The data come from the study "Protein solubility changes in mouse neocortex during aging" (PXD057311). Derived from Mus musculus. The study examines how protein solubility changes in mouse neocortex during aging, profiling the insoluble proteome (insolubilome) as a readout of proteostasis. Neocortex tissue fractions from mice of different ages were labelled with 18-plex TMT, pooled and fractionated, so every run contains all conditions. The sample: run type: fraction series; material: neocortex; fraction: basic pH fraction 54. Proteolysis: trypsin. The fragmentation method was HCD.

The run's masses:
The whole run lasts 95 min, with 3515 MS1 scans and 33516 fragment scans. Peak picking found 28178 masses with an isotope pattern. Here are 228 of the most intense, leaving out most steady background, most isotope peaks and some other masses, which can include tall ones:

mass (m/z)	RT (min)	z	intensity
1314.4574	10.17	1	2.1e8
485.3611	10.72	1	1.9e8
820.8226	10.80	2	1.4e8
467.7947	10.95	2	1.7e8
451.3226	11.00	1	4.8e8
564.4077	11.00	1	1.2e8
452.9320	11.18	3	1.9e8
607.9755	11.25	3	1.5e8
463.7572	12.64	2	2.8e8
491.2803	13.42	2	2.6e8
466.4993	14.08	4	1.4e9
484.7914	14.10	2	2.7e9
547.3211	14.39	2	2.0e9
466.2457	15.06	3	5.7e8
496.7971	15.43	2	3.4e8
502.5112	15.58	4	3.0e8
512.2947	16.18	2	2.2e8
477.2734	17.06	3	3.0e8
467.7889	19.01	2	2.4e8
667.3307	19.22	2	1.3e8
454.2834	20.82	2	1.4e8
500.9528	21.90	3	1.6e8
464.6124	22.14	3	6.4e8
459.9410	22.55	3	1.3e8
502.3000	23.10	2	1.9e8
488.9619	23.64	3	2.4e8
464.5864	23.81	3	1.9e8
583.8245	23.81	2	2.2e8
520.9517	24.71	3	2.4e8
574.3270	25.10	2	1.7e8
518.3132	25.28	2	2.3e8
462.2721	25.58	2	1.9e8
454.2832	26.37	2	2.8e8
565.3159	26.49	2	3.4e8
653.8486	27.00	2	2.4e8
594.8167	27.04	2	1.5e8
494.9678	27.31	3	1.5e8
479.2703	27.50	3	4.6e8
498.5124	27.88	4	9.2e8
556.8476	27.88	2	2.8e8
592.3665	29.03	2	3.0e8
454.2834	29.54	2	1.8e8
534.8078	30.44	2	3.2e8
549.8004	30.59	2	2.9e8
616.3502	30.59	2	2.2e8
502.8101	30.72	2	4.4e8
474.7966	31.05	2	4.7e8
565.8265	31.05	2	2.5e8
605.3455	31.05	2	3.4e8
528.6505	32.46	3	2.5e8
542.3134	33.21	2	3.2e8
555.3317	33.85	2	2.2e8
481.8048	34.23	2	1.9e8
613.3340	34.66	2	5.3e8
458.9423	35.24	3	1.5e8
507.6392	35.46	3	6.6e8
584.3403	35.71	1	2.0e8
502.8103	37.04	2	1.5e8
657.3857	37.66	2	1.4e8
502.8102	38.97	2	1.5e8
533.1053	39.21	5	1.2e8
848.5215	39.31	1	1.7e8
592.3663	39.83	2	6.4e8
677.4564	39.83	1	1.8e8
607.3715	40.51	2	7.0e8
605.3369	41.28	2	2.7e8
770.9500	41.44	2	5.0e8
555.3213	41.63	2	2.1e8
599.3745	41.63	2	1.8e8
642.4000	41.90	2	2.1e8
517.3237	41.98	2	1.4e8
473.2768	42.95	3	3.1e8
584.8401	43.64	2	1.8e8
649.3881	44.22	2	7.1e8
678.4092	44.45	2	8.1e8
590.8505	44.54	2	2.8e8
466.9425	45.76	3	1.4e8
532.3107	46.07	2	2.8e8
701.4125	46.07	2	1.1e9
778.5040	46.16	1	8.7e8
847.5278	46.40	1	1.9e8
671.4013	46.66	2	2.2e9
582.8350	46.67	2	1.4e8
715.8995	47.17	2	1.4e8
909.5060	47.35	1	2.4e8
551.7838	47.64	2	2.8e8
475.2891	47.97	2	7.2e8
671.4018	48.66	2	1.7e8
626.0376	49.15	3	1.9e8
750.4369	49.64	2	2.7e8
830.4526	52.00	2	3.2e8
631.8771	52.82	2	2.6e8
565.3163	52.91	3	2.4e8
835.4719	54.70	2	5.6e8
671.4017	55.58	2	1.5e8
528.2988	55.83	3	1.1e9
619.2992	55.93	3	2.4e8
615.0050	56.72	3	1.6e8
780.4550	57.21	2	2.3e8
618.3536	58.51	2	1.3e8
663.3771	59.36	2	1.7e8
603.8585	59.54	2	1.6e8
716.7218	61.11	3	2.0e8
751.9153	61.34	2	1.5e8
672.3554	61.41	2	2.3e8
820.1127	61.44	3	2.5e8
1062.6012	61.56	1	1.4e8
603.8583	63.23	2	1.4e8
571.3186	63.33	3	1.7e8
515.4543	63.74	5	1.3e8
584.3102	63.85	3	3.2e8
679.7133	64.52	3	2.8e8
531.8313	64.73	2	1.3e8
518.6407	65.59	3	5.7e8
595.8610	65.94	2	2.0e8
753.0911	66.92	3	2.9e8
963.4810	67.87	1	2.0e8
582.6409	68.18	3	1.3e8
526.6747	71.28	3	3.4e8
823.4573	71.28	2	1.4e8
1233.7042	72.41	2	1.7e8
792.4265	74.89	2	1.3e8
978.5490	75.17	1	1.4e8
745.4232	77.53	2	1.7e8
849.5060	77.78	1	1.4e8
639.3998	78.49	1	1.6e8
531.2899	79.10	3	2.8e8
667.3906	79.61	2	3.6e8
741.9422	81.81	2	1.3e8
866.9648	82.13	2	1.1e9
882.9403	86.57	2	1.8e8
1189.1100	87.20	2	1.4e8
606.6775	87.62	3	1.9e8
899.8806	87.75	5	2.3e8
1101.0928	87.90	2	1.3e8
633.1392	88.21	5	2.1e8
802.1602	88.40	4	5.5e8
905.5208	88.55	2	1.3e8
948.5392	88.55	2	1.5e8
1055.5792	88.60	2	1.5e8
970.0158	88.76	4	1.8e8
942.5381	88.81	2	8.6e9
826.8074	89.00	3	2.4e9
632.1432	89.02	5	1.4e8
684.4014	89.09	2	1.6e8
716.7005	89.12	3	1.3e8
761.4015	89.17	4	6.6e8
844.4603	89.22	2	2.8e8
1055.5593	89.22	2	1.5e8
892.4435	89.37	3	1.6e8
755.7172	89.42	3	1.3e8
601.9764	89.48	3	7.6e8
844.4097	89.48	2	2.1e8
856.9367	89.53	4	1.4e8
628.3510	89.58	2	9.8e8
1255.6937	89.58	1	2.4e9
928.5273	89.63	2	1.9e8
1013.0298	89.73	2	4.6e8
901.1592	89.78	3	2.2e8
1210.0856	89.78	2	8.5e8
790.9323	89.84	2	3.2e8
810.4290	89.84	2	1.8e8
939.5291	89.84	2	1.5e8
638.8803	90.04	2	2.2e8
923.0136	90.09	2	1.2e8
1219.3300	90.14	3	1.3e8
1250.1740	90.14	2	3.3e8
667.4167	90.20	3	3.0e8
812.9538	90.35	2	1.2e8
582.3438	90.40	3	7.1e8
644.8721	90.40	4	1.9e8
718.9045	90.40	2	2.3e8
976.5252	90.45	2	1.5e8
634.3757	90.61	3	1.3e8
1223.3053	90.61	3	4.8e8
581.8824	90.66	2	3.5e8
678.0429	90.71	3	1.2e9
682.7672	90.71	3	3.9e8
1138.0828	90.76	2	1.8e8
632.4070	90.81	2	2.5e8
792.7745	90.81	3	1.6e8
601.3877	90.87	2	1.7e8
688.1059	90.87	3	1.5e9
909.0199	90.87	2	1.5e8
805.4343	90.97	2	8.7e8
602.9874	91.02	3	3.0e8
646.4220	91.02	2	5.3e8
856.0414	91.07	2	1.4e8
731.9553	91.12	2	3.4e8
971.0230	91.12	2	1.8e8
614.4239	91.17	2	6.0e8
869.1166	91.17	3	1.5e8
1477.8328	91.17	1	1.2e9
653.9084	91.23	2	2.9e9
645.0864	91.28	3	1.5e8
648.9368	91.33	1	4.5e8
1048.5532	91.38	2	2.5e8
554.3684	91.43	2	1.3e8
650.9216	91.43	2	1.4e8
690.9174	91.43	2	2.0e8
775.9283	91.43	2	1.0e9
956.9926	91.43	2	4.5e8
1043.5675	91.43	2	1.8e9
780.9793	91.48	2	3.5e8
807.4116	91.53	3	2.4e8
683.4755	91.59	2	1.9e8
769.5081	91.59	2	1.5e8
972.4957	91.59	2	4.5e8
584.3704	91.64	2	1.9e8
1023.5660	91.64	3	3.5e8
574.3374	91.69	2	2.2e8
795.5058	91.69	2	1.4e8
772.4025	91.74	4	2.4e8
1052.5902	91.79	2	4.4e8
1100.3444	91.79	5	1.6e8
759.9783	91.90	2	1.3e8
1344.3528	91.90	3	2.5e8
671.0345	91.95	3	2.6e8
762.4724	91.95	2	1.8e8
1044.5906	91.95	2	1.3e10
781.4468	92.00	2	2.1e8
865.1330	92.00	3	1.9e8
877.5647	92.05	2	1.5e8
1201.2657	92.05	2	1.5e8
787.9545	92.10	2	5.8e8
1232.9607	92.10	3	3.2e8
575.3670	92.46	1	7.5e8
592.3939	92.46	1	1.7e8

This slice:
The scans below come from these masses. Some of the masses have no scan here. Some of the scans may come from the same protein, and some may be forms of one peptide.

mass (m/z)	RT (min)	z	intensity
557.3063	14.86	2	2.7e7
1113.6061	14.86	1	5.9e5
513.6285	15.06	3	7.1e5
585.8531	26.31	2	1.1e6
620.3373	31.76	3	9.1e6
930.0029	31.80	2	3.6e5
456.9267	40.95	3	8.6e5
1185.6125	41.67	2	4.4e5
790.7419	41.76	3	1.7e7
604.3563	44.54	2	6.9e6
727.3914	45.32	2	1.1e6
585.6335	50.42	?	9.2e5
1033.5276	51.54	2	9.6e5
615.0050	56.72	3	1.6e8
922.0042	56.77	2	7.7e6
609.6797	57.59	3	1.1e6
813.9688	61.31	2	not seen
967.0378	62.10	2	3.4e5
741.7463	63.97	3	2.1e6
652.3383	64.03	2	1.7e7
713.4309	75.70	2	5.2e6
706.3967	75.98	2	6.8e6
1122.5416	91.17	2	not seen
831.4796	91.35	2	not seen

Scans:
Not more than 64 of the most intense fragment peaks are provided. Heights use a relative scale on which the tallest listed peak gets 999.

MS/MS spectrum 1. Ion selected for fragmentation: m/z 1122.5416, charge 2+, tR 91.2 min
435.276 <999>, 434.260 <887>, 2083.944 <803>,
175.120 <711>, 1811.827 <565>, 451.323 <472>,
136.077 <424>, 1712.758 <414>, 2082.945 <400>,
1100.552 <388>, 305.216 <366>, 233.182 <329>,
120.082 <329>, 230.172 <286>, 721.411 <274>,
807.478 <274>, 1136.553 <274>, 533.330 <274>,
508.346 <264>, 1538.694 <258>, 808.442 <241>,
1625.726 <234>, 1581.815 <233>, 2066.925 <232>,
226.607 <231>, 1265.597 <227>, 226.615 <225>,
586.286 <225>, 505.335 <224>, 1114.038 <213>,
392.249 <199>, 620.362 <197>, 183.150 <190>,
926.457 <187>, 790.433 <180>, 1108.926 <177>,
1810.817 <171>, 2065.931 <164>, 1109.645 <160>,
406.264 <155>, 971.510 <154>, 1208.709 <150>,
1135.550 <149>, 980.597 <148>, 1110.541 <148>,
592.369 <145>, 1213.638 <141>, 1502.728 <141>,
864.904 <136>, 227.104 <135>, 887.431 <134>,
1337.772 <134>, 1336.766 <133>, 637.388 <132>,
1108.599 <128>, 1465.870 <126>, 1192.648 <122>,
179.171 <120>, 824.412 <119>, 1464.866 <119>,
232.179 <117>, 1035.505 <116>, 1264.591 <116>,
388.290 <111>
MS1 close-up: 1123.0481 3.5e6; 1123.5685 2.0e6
Suggested sequence: [TMTpro]-EVSSGSEETFSYSDFLR
Confidence: very high
Next best: n/a
Source protein: Allograft inflammatory factor 1 (Aif1, O70200)
Explained peaks: 175.120 y1; 435.276 y3; 887.431 y7; 1135.550 y9; 1264.591 y10; 1810.817 y16; 434.260 b1; 533.330 b2; 620.362 b3; 406.264 a1; 505.335 a2; 592.369 a3; 1114.038 precursor-NH3 2+; 120.082 immonium F; 136.077 immonium Y; 305.216 whole tag

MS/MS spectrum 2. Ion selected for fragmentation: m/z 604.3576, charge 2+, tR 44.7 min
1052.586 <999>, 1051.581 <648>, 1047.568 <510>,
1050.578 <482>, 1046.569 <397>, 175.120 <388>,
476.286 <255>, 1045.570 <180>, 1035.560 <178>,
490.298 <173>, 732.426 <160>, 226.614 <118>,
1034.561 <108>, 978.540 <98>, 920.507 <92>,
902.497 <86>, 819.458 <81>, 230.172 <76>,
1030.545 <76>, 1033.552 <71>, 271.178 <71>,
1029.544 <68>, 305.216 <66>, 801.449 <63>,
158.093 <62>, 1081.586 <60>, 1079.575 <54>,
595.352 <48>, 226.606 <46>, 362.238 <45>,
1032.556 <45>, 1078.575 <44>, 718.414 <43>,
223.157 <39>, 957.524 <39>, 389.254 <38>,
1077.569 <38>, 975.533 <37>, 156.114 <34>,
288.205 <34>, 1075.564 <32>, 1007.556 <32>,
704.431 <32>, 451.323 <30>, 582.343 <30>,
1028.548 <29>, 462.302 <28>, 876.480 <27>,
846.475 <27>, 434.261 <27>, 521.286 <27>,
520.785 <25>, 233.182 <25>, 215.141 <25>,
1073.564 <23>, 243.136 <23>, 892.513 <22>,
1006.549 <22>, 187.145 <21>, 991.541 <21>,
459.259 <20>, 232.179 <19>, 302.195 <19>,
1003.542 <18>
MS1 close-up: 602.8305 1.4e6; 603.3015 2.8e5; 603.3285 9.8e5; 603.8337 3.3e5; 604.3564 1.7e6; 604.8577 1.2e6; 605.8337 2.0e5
Suggested sequence: [TMTpro]-GQLESTLR
Confidence: very high
Next best: n/a
Source protein: Rab GTPase-binding effector protein 1 (Rabep1, O35551)
Explained peaks: 175.120 y1; 288.205 y2; 389.254 y3; 476.286 y4; 718.414 y6; 846.475 y7; 362.238 b1; 490.298 b2; 732.426 b4; 819.458 b5; 920.507 b6; 158.093 y1-NH3; 271.178 y2-NH3; 459.259 y4-NH3; 801.449 b5-H2O; 902.497 b6-H2O; 462.302 a2; 704.431 a4; 892.513 a6; 595.352 precursor-H2O 2+; 305.216 whole tag

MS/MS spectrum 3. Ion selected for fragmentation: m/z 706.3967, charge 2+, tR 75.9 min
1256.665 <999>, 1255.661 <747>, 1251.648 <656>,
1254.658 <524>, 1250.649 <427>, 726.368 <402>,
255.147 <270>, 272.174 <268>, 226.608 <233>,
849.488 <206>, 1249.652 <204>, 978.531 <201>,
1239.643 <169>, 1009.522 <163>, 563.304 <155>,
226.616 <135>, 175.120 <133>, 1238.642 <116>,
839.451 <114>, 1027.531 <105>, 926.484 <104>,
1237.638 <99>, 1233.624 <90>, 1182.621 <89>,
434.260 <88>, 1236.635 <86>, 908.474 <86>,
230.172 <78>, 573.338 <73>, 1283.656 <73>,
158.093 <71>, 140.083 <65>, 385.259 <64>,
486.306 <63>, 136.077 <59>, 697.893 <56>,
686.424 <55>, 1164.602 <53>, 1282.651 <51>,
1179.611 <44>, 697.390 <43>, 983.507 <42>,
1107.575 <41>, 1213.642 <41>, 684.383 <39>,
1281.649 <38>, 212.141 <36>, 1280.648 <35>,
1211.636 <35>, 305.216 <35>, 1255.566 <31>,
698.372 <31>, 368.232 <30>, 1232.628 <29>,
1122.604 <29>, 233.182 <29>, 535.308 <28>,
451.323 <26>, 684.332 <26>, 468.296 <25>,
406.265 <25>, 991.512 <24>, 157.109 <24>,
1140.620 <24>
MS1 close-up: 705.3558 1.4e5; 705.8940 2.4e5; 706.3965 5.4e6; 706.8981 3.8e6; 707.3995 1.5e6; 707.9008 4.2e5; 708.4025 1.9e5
Suggested sequence: [TMTpro]-EEYISTLPR
Confidence: very high
Next best: n/a
Source protein: Rho GTPase-activating protein 5 (Arhgap5, P97393)
Explained peaks: 175.120 y1; 272.174 y2; 385.259 y3; 486.306 y4; 573.338 y5; 686.424 y6; 849.488 y7; 978.531 y8; 434.260 b1; 563.304 b2; 726.368 b3; 839.451 b4; 926.484 b5; 1027.531 b6; 1140.620 b7; 157.109 y1-H2O; 158.093 y1-NH3; 255.147 y2-NH3; 368.232 y3-NH3; 468.296 y4-H2O; 908.474 b5-H2O; 1009.522 b6-H2O; 1122.604 b7-H2O; 406.265 a1; 535.308 a2; 698.372 a3; 697.390 precursor-H2O 2+; 136.077 immonium Y; 305.216 whole tag; 697.893 precursor-H2O 2+ iso1

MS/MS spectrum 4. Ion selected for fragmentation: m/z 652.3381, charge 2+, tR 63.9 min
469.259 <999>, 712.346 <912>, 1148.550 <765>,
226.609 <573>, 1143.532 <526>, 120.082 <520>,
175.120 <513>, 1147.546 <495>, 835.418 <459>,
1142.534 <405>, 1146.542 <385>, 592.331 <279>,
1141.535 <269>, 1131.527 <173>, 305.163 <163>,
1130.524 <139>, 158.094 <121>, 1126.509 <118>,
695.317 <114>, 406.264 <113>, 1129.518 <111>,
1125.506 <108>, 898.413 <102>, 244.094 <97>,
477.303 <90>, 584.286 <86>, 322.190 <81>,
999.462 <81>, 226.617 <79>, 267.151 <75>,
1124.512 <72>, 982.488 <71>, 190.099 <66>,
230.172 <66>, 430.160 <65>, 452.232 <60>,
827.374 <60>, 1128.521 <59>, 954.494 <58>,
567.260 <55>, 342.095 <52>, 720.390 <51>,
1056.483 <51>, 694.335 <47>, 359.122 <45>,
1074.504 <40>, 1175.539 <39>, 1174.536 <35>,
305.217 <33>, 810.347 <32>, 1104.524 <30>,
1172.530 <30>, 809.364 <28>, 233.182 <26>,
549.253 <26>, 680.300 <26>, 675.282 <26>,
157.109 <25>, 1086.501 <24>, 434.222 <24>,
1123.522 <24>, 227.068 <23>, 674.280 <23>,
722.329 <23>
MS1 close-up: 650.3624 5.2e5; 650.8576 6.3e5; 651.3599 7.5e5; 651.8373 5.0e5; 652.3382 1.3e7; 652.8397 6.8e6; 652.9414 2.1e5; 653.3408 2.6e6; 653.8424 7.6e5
Suggested sequence: [TMTpro]-TADQDFFR
Confidence: very high
Next best: n/a
Source protein: Microtubule-associated protein 1A (Map1a, Q9QYR6)
Explained peaks: 175.120 y1; 322.190 y2; 469.259 y3; 584.286 y4; 712.346 y5; 827.374 y6; 898.413 y7; 406.264 b1; 477.303 b2; 592.331 b3; 720.390 b4; 835.418 b5; 982.488 b6; 157.109 y1-H2O; 158.094 y1-NH3; 305.163 y2-NH3; 452.232 y3-NH3; 567.260 y4-NH3; 694.335 y5-H2O; 695.317 y5-NH3; 809.364 y6-H2O; 810.347 y6-NH3; 954.494 a6; 244.094 internal DQ; 359.122 internal DQD; 430.160 internal ADQD; 120.082 immonium F; 305.217 whole tag

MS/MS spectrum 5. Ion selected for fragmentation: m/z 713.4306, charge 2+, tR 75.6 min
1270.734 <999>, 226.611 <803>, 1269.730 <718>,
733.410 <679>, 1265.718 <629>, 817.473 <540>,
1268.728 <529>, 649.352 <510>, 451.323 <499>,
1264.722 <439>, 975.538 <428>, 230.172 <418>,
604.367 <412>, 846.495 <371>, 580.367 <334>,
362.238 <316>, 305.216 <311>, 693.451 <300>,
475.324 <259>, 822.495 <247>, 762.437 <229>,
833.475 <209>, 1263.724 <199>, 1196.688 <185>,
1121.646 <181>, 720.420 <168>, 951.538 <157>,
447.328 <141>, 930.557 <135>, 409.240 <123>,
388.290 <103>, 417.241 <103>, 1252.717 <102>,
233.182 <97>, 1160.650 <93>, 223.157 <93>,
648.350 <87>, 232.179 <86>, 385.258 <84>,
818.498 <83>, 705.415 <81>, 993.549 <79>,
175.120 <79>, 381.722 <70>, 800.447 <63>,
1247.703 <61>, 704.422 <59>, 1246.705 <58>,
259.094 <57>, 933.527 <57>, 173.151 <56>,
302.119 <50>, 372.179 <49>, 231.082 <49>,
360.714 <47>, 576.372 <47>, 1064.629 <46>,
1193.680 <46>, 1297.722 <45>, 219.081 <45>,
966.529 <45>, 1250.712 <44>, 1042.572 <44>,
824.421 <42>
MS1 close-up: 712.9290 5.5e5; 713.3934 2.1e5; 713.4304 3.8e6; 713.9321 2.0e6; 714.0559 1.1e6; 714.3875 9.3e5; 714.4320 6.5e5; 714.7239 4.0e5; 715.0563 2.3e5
Suggested sequence: [TMTpro]-GIEELEK[TMTpro]
Confidence: very low
Next best: [TMTpro]-GLEEIEK[TMTpro] (very low); [TMTpro]-GLEELEK[TMTpro] (very low)
The I/L forms fit the peaks equally well.
Source protein: Leukocyte elastase inhibitor C (Serpinb1c, Q5SV42) (or a close relative)
Explained peaks (best match): 451.323 y1; 580.367 y2; 693.451 y3; 822.495 y4; 951.538 y5; 1064.629 y6; 362.238 b1; 475.324 b2; 604.367 b3; 733.410 b4; 846.495 b5; 975.538 b6; 933.527 y5-H2O; 447.328 a2; 576.372 a3; 705.415 a4; 818.498 a5; 704.422 precursor-H2O 2+; 372.179 internal IEE; 305.216 whole tag
Looks chimeric with: [TMTpro]-AASDIAM[Oxidation]TELPPTHPIR [z=3] - 175.120 y1; 385.258 y3; 649.352 b4; 720.420 y6; 762.437 b5; 817.473 y7; 833.475 b6; 930.557 y8; 1160.650 y10

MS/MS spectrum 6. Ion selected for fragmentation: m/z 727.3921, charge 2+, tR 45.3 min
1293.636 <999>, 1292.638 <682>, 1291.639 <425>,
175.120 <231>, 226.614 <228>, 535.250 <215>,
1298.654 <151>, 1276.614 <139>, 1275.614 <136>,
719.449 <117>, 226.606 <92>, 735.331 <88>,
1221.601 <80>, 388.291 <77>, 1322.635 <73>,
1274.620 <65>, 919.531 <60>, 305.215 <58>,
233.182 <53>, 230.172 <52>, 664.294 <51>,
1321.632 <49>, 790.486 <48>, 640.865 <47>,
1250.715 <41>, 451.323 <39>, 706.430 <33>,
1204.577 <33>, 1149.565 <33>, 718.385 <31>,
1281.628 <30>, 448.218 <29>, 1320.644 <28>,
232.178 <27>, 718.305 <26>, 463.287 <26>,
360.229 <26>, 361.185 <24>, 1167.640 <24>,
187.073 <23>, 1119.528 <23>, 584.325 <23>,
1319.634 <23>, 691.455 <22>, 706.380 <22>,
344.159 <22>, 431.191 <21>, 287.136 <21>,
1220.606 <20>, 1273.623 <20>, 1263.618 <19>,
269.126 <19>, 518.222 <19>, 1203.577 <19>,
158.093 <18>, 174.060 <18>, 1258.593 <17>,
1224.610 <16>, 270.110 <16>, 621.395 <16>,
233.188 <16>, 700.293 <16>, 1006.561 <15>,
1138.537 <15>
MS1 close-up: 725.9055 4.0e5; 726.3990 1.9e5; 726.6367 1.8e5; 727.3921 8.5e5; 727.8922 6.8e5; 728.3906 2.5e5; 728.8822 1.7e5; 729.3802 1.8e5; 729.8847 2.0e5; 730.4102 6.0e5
Suggested sequence: [Acetyl]-MLK[TMTpro]AESSGER
Confidence: very high
Next best: n/a
Source protein: Neurabin-1 (Ppp1r9a, H3BJD6)
Explained peaks: 175.120 y1; 361.185 y3; 448.218 y4; 535.250 y5; 664.294 y6; 735.331 y7; 1167.640 y8; 584.325 y8 2+; 640.865 y9 2+; 174.060 b1; 719.449 b3; 790.486 b4; 919.531 b5; 1006.561 b6; 158.093 y1-NH3; 287.136 y2-NH3; 344.159 y3-NH3; 431.191 y4-NH3; 518.222 y5-NH3; 718.305 y7-NH3; 691.455 a3; 718.385 precursor-H2O 2+; 305.215 whole tag

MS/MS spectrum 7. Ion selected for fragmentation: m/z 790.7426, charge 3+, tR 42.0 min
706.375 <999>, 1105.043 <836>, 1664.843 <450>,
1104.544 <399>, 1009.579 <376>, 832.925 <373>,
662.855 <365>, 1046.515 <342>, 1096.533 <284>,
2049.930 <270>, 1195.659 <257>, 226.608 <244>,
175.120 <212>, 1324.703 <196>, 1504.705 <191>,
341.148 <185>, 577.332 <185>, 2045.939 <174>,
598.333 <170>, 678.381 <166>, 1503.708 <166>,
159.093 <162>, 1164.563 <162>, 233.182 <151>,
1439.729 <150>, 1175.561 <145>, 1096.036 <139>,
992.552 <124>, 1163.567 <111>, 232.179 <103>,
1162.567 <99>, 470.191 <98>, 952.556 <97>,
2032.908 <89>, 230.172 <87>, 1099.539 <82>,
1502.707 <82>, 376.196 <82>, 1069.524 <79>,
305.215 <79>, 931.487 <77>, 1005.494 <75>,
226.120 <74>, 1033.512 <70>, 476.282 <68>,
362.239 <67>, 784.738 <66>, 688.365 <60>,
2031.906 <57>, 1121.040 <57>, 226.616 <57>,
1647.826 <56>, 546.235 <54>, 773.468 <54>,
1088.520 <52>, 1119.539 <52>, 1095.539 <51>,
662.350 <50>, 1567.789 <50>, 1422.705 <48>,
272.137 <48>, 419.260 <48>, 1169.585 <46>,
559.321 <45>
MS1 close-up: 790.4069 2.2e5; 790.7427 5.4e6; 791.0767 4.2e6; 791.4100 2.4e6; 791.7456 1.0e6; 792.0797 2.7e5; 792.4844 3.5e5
Suggested sequence: [TMTpro]-GGGTEPQDEWGGSK[TMTpro]SNR
Confidence: very high
Next best: n/a
Source protein: Neurabin-1 (Ppp1r9a, H3BJD6)
Explained peaks: 175.120 y1; 376.196 y3; 952.556 y6; 1009.579 y7; 1195.659 y8; 598.333 y8 2+; 1324.703 y9; 662.855 y9 2+; 1439.729 y10; 1567.789 y11; 1664.843 y12; 832.925 y12 2+; 362.239 b1; 419.260 b2; 476.282 b3; 577.332 b4; 706.375 b5; 931.487 b7; 1046.515 b8; 1175.561 b9; 272.137 y2-NH3; 992.552 y7-NH3; 1422.705 y10-NH3; 1647.826 y12-NH3; 559.321 b4-H2O; 688.365 b5-H2O; 678.381 a5; 784.738 precursor-H2O 3+; 226.120 internal PQ; 341.148 internal PQD; 470.191 internal EPQD; 159.093 immonium W; 305.215 whole tag

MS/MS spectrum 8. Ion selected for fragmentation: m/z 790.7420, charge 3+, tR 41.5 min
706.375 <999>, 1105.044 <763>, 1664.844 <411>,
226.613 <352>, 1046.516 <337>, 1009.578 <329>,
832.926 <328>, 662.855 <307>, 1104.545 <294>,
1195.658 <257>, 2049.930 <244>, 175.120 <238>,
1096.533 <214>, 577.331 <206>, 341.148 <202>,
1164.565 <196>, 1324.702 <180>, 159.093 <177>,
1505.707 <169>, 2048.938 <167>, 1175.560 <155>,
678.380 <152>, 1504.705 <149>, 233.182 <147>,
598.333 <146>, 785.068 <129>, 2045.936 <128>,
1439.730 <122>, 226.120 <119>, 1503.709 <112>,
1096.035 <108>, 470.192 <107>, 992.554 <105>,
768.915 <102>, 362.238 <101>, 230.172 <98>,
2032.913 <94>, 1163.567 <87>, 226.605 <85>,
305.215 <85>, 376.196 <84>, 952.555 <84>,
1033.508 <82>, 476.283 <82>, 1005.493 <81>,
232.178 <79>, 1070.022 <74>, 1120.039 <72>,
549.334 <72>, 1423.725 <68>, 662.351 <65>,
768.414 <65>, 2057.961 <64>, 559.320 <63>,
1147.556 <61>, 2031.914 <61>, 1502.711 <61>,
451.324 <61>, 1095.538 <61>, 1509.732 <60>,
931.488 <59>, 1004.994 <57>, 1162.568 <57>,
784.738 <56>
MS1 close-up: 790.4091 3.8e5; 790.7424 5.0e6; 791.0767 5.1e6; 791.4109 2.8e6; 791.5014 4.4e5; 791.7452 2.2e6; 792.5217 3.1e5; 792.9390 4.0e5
Same precursor as scan 7 and at about the same time. The peaks in common include that scan's y7, y8, y8 2+, y9, y9 2+, y10, y12 and y12 2+.
Suggested sequence: [TMTpro]-GGGTEPQDEWGGSK[TMTpro]SNR
Confidence: very high
Next best: n/a
Source protein: Neurabin-1 (Ppp1r9a, H3BJD6)
Explained peaks: 175.120 y1; 376.196 y3; 952.555 y6; 1009.578 y7; 1195.658 y8; 598.333 y8 2+; 1324.702 y9; 662.855 y9 2+; 1439.730 y10; 1664.844 y12; 832.926 y12 2+; 1004.994 y16 2+; 362.238 b1; 476.283 b3; 577.331 b4; 706.375 b5; 931.488 b7; 1046.516 b8; 1175.560 b9; 992.554 y7-NH3; 559.320 b4-H2O; 549.334 a4; 678.380 a5; 784.738 precursor-H2O 3+; 785.068 precursor-NH3 3+; 226.120 internal PQ; 341.148 internal PQD; 470.192 internal EPQD; 159.093 immonium W; 305.215 whole tag; 1005.493 y16 2+ iso1

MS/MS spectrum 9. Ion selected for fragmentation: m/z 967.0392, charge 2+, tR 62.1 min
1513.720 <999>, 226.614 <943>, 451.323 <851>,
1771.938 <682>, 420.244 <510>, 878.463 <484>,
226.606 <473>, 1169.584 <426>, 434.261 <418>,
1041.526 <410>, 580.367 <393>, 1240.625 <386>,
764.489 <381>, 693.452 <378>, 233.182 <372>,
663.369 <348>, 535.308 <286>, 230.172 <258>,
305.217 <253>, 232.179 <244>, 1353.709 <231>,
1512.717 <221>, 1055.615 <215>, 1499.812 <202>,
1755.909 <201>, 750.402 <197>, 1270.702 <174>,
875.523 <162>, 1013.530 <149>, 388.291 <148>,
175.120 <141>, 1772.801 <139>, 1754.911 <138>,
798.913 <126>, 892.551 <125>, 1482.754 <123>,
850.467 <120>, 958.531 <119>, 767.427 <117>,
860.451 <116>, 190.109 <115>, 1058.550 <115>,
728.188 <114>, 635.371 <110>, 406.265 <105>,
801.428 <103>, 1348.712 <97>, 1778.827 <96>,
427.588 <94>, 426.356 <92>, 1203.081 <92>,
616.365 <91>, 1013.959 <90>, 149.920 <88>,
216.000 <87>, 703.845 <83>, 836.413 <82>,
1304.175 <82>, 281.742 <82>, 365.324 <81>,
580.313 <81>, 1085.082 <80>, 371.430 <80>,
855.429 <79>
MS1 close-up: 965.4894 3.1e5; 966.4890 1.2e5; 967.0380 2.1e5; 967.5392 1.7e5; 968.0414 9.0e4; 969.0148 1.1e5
Suggested sequence: [TMTpro]-ETQSQYQALEK[TMTpro]
Confidence: very high
Next best: n/a
Source protein: Neurabin-1 (Ppp1r9a, H3BJD6)
Explained peaks: 451.323 y1; 580.367 y2; 693.452 y3; 764.489 y4; 892.551 y5; 1055.615 y6; 1270.702 y8; 1499.812 y10; 434.261 b1; 535.308 b2; 663.369 b3; 750.402 b4; 878.463 b5; 1041.526 b6; 1169.584 b7; 1240.625 b8; 1353.709 b9; 1482.754 b10; 875.523 y5-NH3; 860.451 b5-H2O; 406.265 a1; 635.371 a3; 850.467 a5; 1013.530 a6; 958.531 precursor-NH3 2+; 305.217 whole tag

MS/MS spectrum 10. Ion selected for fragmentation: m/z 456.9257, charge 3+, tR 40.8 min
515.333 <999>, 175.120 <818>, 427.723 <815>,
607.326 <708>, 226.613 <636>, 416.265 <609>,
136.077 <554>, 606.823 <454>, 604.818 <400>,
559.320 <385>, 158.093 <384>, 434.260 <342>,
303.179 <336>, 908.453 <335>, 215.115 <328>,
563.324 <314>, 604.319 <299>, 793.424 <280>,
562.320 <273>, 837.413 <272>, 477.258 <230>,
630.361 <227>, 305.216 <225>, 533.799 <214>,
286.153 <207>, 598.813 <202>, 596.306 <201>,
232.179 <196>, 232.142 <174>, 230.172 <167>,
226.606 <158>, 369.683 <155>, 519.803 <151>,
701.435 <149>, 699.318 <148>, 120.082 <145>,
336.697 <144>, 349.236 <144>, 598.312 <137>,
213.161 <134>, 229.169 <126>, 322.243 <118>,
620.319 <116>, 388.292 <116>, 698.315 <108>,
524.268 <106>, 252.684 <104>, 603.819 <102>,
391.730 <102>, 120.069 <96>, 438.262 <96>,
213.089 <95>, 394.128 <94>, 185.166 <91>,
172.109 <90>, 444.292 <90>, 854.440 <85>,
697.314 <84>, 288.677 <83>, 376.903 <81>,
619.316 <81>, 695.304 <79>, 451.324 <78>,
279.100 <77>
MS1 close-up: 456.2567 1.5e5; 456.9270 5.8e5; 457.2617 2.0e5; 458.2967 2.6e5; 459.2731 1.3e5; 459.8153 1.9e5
Suggested sequence: [TMTpro]-RDYDVLAGR
Confidence: very high
Next best: n/a
Source protein: Teneurin-2 (Tenm2, Q9WTS5) (or a close relative)
Explained peaks: 175.120 y1; 232.142 y2; 303.179 y3; 416.265 y4; 515.333 y5; 630.361 y6; 793.424 y7; 908.453 y8; 288.677 b2 2+; 854.440 b4; 427.723 b4 2+; 477.258 b5 2+; 533.799 b6 2+; 158.093 y1-NH3; 215.115 y2-NH3; 286.153 y3-NH3; 559.320 b2-NH3; 837.413 b4-NH3; 185.166 internal VL-CO; 213.161 internal VL; 279.100 internal DY; 394.128 internal DYD; 136.077 immonium Y; 305.216 whole tag

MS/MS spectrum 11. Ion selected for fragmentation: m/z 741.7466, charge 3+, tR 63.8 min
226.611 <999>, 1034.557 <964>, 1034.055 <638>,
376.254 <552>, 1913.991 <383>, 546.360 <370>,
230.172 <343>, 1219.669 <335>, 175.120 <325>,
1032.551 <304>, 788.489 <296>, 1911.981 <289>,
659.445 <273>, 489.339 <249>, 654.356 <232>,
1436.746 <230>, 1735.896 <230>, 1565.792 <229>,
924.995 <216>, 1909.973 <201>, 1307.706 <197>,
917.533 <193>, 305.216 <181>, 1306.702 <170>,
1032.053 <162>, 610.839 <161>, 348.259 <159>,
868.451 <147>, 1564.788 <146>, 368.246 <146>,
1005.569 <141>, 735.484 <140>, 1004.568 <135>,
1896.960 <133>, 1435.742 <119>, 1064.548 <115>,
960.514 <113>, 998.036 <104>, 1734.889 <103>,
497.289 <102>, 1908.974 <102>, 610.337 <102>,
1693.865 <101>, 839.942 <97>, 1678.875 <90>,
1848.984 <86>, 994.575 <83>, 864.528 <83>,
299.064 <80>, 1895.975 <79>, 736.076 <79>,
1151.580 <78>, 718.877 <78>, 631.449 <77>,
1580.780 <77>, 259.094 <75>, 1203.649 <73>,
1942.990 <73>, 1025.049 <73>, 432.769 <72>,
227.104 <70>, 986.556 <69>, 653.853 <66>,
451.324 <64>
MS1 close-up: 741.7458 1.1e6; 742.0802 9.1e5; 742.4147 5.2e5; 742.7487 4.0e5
Suggested sequence: [TMTpro]-ALGLEESPEEEGK[TMTpro]AR
Confidence: very high
Next best: n/a
Source protein: Microtubule-associated protein 1A (Map1a, Q9QYR6)
Explained peaks: 175.120 y1; 735.484 y4; 368.246 y4 2+; 864.528 y5; 432.769 y5 2+; 497.289 y6 2+; 1219.669 y8; 610.337 y8 2+; 1306.702 y9; 653.853 y9 2+; 1435.742 y10; 1564.788 y11; 1734.889 y13; 376.254 b1; 489.339 b2; 546.360 b3; 659.445 b4; 788.489 b5; 917.533 b6; 1004.568 b7; 986.556 b7-H2O; 348.259 a1; 631.449 a4; 736.076 precursor-NH3 3+; 305.216 whole tag; 1005.569 b7 iso1; 1307.706 y9 iso1; 1565.792 y11 iso1

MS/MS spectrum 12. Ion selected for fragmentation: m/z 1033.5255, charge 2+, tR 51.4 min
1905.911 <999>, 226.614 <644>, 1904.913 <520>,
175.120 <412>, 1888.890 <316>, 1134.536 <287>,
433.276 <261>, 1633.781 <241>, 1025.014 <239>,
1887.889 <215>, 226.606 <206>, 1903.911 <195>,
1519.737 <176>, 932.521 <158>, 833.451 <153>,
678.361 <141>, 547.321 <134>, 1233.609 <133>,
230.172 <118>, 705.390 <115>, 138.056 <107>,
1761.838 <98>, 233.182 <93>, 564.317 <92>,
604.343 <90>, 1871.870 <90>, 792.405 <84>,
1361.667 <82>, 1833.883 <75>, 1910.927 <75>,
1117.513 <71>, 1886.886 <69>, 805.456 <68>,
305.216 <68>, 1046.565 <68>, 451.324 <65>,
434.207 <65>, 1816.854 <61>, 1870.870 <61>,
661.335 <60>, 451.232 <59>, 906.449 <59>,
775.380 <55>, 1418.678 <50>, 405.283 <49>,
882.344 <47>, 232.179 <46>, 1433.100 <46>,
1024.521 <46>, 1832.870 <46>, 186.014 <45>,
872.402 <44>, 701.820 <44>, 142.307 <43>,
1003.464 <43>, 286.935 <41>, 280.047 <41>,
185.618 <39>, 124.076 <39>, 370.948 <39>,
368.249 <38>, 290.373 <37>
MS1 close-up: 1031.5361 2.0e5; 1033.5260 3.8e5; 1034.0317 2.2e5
Suggested sequence: [TMTpro]-QNGTQVNNNNNIFER
Confidence: very high
Next best: n/a
Source protein: Neurabin-1 (Ppp1r9a, H3BJD6)
Explained peaks: 175.120 y1; 451.232 y3; 564.317 y4; 678.361 y5; 792.405 y6; 906.449 y7; 1134.536 y9; 1233.609 y10; 1361.667 y11; 1519.737 y13; 1633.781 y14; 433.276 b1; 547.321 b2; 604.343 b3; 705.390 b4; 833.451 b5; 932.521 b6; 1046.565 b7; 434.207 y3-NH3; 661.335 y5-NH3; 775.380 y6-NH3; 1003.464 y8-NH3; 1117.513 y9-NH3; 405.283 a1; 805.456 a5; 1024.521 precursor-H2O 2+; 1025.014 precursor-NH3 2+; 305.216 whole tag

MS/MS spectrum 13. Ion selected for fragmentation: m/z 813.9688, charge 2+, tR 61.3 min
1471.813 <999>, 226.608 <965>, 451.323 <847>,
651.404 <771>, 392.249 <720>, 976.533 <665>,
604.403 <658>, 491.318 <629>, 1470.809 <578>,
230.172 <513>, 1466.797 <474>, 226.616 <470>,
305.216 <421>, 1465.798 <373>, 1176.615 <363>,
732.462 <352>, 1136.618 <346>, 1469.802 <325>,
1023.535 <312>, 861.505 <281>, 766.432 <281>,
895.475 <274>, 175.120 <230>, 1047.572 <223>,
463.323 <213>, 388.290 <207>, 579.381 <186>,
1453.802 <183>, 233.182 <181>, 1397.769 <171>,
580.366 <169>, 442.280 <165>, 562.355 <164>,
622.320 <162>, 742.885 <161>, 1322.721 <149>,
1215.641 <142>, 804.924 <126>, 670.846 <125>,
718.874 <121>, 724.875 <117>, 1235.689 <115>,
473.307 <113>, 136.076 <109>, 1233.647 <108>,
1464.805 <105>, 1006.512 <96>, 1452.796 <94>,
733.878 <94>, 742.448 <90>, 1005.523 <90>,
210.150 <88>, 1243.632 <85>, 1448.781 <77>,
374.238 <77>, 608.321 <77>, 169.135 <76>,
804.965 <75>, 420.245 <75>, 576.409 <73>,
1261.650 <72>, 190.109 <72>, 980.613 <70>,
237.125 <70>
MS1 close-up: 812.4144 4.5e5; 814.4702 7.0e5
Suggested sequence: [TMTpro]-SVLQEDAEK[TMTpro]
Confidence: very high
Next best: n/a
Source protein: Rab GTPase-binding effector protein 1 (Rabep1, O35551)
Explained peaks: 451.323 y1; 580.366 y2; 651.404 y3; 766.432 y4; 895.475 y5; 1023.535 y6; 1136.618 y7; 1235.689 y8; 392.249 b1; 491.318 b2; 604.403 b3; 732.462 b4; 861.505 b5; 976.533 b6; 1047.572 b7; 1176.615 b8; 562.355 y2-H2O; 1005.523 y6-H2O; 1006.512 y6-NH3; 473.307 b2-H2O; 463.323 a2; 576.409 a3; 804.965 precursor-H2O 2+; 305.216 whole tag

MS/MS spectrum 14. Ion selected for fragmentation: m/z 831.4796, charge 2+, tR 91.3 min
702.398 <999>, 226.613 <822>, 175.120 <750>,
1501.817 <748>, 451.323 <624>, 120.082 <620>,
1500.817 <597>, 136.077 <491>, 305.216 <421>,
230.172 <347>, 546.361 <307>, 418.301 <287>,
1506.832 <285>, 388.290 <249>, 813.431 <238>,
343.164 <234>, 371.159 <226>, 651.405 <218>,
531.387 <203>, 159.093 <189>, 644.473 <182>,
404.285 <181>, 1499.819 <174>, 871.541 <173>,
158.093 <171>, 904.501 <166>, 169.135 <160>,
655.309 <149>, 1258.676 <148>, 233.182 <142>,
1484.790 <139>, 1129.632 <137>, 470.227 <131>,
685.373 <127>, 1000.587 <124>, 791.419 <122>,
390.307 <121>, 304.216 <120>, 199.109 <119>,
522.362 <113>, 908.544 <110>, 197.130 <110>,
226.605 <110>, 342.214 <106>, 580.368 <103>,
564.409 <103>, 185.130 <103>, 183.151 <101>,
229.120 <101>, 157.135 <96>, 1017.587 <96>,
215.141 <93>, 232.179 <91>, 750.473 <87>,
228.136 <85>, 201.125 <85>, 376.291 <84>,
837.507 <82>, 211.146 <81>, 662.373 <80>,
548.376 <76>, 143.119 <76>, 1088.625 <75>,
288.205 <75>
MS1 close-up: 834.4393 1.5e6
Suggested sequence: [TMTpro]-VEEELLALQTGR
Confidence: very high
Next best: n/a
Source protein: Isoform 2 of Serine/threonine-protein kinase TAO2 (Taok2, Q6ZQ29-2) (or a close relative)
Explained peaks: 175.120 y1; 871.541 y8; 1000.587 y9; 1129.632 y10; 1258.676 y11; 404.285 b1; 662.373 b3; 791.419 b4; 904.501 b5; 1017.587 b6; 1088.625 b7; 158.093 y1-NH3; 376.291 a1; 305.216 whole tag

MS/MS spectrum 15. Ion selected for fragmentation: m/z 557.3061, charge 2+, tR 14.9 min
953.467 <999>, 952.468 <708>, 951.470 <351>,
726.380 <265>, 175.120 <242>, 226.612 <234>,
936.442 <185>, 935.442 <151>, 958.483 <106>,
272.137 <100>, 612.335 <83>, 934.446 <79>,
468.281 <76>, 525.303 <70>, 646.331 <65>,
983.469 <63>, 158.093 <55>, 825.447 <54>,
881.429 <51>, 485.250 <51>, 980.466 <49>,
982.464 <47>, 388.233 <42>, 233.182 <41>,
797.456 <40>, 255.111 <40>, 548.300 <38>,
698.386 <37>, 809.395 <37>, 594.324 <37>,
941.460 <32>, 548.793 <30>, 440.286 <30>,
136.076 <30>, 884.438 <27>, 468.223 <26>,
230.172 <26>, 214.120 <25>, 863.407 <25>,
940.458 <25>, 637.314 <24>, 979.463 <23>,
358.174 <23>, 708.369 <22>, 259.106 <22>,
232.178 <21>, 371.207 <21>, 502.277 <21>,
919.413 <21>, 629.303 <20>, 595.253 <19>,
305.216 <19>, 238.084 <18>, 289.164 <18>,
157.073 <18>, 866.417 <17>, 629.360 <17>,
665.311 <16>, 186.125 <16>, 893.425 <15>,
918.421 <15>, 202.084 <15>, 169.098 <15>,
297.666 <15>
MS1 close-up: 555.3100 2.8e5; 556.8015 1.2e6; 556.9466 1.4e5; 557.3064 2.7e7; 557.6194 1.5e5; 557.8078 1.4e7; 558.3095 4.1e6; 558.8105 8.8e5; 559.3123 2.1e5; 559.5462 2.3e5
Suggested sequence: [TMTpro]-YGSNVNR
Confidence: very high
Next best: n/a
Source protein: Neurabin-1 (Ppp1r9a, H3BJD6)
Explained peaks: 175.120 y1; 289.164 y2; 388.233 y3; 502.277 y4; 646.331 y6; 468.281 b1; 525.303 b2; 612.335 b3; 726.380 b4; 825.447 b5; 158.093 y1-NH3; 272.137 y2-NH3; 371.207 y3-NH3; 485.250 y4-NH3; 629.303 y6-NH3; 594.324 b3-H2O; 708.369 b4-H2O; 440.286 a1; 698.386 a4; 797.456 a5; 548.300 precursor-H2O 2+; 548.793 precursor-NH3 2+; 259.106 internal GSN; 358.174 internal GSNV; 136.076 immonium Y; 305.216 whole tag

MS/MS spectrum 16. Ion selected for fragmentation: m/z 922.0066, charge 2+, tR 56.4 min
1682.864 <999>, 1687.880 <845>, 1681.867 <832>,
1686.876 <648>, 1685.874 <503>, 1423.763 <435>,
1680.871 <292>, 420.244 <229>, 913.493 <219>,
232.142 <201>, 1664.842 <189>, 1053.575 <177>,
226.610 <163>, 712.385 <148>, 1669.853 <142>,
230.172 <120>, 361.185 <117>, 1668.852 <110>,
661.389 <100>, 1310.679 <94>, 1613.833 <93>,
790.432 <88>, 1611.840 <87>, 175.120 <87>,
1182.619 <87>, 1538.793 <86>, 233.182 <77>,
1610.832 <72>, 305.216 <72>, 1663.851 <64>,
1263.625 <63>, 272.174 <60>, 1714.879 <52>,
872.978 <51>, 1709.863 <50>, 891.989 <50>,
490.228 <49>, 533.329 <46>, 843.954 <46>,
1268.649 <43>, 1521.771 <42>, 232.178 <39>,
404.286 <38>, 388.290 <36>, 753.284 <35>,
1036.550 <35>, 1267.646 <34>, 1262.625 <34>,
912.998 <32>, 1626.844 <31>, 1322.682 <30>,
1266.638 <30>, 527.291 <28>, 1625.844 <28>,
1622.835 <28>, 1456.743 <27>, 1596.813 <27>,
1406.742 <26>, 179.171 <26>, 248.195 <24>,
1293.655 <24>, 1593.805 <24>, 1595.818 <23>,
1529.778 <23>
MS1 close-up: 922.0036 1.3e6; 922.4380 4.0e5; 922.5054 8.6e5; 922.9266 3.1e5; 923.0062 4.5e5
Suggested sequence: [TMTpro]-DLQEMK[TMTpro]EEGR
Confidence: very high
Next best: n/a
Source protein: Solute carrier family 2, facilitated glucose transporter member 1 (Slc2a1, P17809)
Explained peaks: 175.120 y1; 232.142 y2; 361.185 y3; 490.228 y4; 1053.575 y6; 527.291 y6 2+; 1182.619 y7; 1310.679 y8; 1423.763 y9; 712.385 y9 2+; 420.244 b1; 533.329 b2; 661.389 b3; 790.432 b4; 1036.550 y6-NH3; 1293.655 y8-NH3; 1406.742 y9-NH3; 912.998 precursor-H2O 2+; 913.493 precursor-NH3 2+; 305.216 whole tag

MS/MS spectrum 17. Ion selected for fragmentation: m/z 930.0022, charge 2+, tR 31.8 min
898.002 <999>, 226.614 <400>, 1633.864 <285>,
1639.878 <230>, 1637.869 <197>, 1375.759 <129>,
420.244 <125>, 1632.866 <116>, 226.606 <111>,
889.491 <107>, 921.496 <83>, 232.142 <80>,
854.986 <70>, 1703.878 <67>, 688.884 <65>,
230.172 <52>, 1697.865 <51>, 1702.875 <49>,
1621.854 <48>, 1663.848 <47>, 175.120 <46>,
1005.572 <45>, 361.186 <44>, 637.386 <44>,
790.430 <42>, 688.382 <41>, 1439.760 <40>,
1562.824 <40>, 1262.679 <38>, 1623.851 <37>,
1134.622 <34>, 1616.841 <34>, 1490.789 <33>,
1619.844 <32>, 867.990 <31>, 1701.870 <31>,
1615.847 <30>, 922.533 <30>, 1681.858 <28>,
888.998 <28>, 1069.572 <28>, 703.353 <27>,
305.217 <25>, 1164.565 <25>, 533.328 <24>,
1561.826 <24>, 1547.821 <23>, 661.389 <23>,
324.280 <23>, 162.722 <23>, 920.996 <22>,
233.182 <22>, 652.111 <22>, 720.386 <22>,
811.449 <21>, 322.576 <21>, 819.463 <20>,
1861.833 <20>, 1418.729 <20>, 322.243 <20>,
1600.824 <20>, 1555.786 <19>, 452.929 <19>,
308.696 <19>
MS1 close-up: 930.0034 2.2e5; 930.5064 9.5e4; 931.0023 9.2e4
Relative to scan 16, the neutral mass is about 15.99 Da heavier. Shared peaks include scan 16's b1, b2, b3, b4, y1, y2 and y3. Moved by the same mass, divided by the ion's charge: scan 16's y6 to 1069.572, y9 to 1439.760, y9 2+ to 720.386.
Suggested sequence: [TMTpro]-DLQEM[Oxidation]K[TMTpro]EEGR
Confidence: high
Next best: n/a
Source protein: Solute carrier family 2, facilitated glucose transporter member 1 (Slc2a1, P17809)
Explained peaks: 175.120 y1; 232.142 y2; 361.186 y3; 922.533 y5; 1069.572 y6; 1439.760 y9; 720.386 y9 2+; 420.244 b1; 533.328 b2; 661.389 b3; 790.430 b4; 1005.572 y6-CH4SO; 1134.622 y7-CH4SO; 1262.679 y8-CH4SO; 1375.759 y9-CH4SO; 688.382 y9-CH4SO 2+; 898.002 precursor-CH4SO 2+; 920.996 precursor-H2O 2+; 921.496 precursor-NH3 2+; 305.217 whole tag; 688.884 y9-CH4SO 2+ iso1

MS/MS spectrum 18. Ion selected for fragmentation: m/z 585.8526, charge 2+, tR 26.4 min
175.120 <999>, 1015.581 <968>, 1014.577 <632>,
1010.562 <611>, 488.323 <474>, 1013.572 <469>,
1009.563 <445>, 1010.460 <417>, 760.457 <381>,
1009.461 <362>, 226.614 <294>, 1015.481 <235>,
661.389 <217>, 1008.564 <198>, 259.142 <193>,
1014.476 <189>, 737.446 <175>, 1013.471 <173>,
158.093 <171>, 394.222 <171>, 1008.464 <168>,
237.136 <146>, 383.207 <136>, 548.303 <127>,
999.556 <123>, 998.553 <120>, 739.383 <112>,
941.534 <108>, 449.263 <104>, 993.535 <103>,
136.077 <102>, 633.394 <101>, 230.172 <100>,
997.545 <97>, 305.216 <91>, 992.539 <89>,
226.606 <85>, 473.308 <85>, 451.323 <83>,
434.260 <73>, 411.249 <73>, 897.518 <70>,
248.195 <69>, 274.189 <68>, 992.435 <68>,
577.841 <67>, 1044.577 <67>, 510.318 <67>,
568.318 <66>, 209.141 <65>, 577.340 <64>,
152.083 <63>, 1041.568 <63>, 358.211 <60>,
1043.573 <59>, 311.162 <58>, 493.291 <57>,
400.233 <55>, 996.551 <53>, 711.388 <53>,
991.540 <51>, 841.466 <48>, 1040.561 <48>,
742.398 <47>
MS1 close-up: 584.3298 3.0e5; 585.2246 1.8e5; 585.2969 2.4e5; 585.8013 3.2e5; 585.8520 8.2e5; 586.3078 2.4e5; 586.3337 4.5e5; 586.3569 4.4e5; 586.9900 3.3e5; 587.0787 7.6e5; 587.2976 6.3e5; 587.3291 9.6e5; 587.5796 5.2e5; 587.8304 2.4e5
Suggested sequence: [TMTpro]-ENIVHVR
Confidence: very high
Next best: n/a
Source protein: Rab GTPase-binding effector protein 1 (Rabep1, O35551)
Explained peaks: 175.120 y1; 274.189 y2; 411.249 y3; 510.318 y4; 737.446 y6; 434.260 b1; 548.303 b2; 661.389 b3; 760.457 b4; 897.518 b5; 449.263 b5 2+; 158.093 y1-NH3; 394.222 y3-NH3; 493.291 y4-NH3; 633.394 a3; 577.340 precursor-NH3 2+; 305.216 whole tag; 577.841 precursor-NH3 2+ iso1

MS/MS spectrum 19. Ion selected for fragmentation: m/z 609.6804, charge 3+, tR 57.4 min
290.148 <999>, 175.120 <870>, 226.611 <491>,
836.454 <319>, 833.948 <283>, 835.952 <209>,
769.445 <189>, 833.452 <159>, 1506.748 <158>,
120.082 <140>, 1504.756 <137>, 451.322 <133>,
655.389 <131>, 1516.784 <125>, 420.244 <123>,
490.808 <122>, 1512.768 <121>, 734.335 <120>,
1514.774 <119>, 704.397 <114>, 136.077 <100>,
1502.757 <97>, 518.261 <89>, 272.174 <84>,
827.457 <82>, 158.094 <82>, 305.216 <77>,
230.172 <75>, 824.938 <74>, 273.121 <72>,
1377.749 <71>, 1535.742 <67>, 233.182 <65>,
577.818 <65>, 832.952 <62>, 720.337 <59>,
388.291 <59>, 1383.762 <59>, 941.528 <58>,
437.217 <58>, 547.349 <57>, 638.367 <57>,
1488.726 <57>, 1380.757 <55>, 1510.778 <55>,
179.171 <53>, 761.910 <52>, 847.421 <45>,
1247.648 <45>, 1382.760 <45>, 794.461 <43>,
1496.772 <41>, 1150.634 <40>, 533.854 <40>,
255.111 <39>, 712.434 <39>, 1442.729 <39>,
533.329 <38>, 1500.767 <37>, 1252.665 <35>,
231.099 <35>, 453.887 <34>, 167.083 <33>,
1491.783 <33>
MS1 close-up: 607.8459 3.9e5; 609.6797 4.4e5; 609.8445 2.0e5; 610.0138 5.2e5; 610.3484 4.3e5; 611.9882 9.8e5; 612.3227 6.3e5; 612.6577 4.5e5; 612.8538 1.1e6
Suggested sequence: [TMTpro]-DQK[TMTpro]LSELDDR
Confidence: very high
Next best: n/a
Source protein: Vesicle-associated membrane protein 2 (Vamp2, P63044) (or a close relative)
Explained peaks: 175.120 y1; 290.148 y2; 518.261 y4; 734.335 y6; 847.421 y7; 704.397 y9 2+; 420.244 b1; 490.808 b3 2+; 547.349 b4 2+; 655.389 b6 2+; 769.445 b8 2+; 158.094 y1-NH3; 273.121 y2-NH3; 305.216 whole tag

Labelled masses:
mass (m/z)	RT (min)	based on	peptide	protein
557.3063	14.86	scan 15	[TMTpro]-YGSNVNR	Ppp1r9a
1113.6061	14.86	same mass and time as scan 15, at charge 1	[TMTpro]-YGSNVNR	Ppp1r9a
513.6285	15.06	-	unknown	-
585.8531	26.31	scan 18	[TMTpro]-ENIVHVR	Rabep1
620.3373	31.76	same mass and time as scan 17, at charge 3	[TMTpro]-DLQEM[Oxidation]K[TMTpro]EEGR	Slc2a1
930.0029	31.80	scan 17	[TMTpro]-DLQEM[Oxidation]K[TMTpro]EEGR	Slc2a1
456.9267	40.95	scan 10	[TMTpro]-RDYDVLAGR	Tenm2 (or a close relative)
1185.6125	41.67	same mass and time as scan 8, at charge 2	[TMTpro]-GGGTEPQDEWGGSK[TMTpro]SNR	Ppp1r9a
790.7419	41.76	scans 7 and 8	[TMTpro]-GGGTEPQDEWGGSK[TMTpro]SNR	Ppp1r9a
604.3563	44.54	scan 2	[TMTpro]-GQLESTLR	Rabep1
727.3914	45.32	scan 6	[Acetyl]-MLK[TMTpro]AESSGER	Ppp1r9a
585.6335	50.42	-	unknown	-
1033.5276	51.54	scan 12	[TMTpro]-QNGTQVNNNNNIFER	Ppp1r9a
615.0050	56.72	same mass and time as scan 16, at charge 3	[TMTpro]-DLQEMK[TMTpro]EEGR	Slc2a1
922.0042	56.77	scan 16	[TMTpro]-DLQEMK[TMTpro]EEGR	Slc2a1
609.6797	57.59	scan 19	[TMTpro]-DQK[TMTpro]LSELDDR	Vamp2 (or a close relative)
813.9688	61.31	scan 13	[TMTpro]-SVLQEDAEK[TMTpro]	Rabep1
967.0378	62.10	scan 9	[TMTpro]-ETQSQYQALEK[TMTpro]	Ppp1r9a
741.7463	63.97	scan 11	[TMTpro]-ALGLEESPEEEGK[TMTpro]AR	Map1a
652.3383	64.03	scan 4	[TMTpro]-TADQDFFR	Map1a
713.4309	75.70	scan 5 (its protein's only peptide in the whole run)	[TMTpro]-GIEELEK[TMTpro] (I or L uncertain)	Serpinb1c (or a close relative) (rests on one peptide)
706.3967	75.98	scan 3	[TMTpro]-EEYISTLPR	Arhgap5
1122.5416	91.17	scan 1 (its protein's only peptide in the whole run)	[TMTpro]-EVSSGSEETFSYSDFLR	Aif1 (rests on one peptide)
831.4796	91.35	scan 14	[TMTpro]-VEEELLALQTGR	Taok2 (or a close relative)

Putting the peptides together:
- Scans 2, 13 and 18: 3 peptides of Rab GTPase-binding effector protein 1 (Rabep1, O35551). These scans cover residues 246-254, 686-692 and 756-763 of its 862 residues.
- Scans 4 and 11: 2 peptides of Microtubule-associated protein 1A (Map1a, Q9QYR6). These scans cover residues 1600-1614 and 2679-2686 of its 2776 residues.
- Scans 6, 7, 8, 9, 12 and 15: 5 peptides of Neurabin-1 (Ppp1r9a, H3BJD6). These scans cover residues 1-10, 59-65, 166-182, 753-763 and 824-838 of its 1292 residues.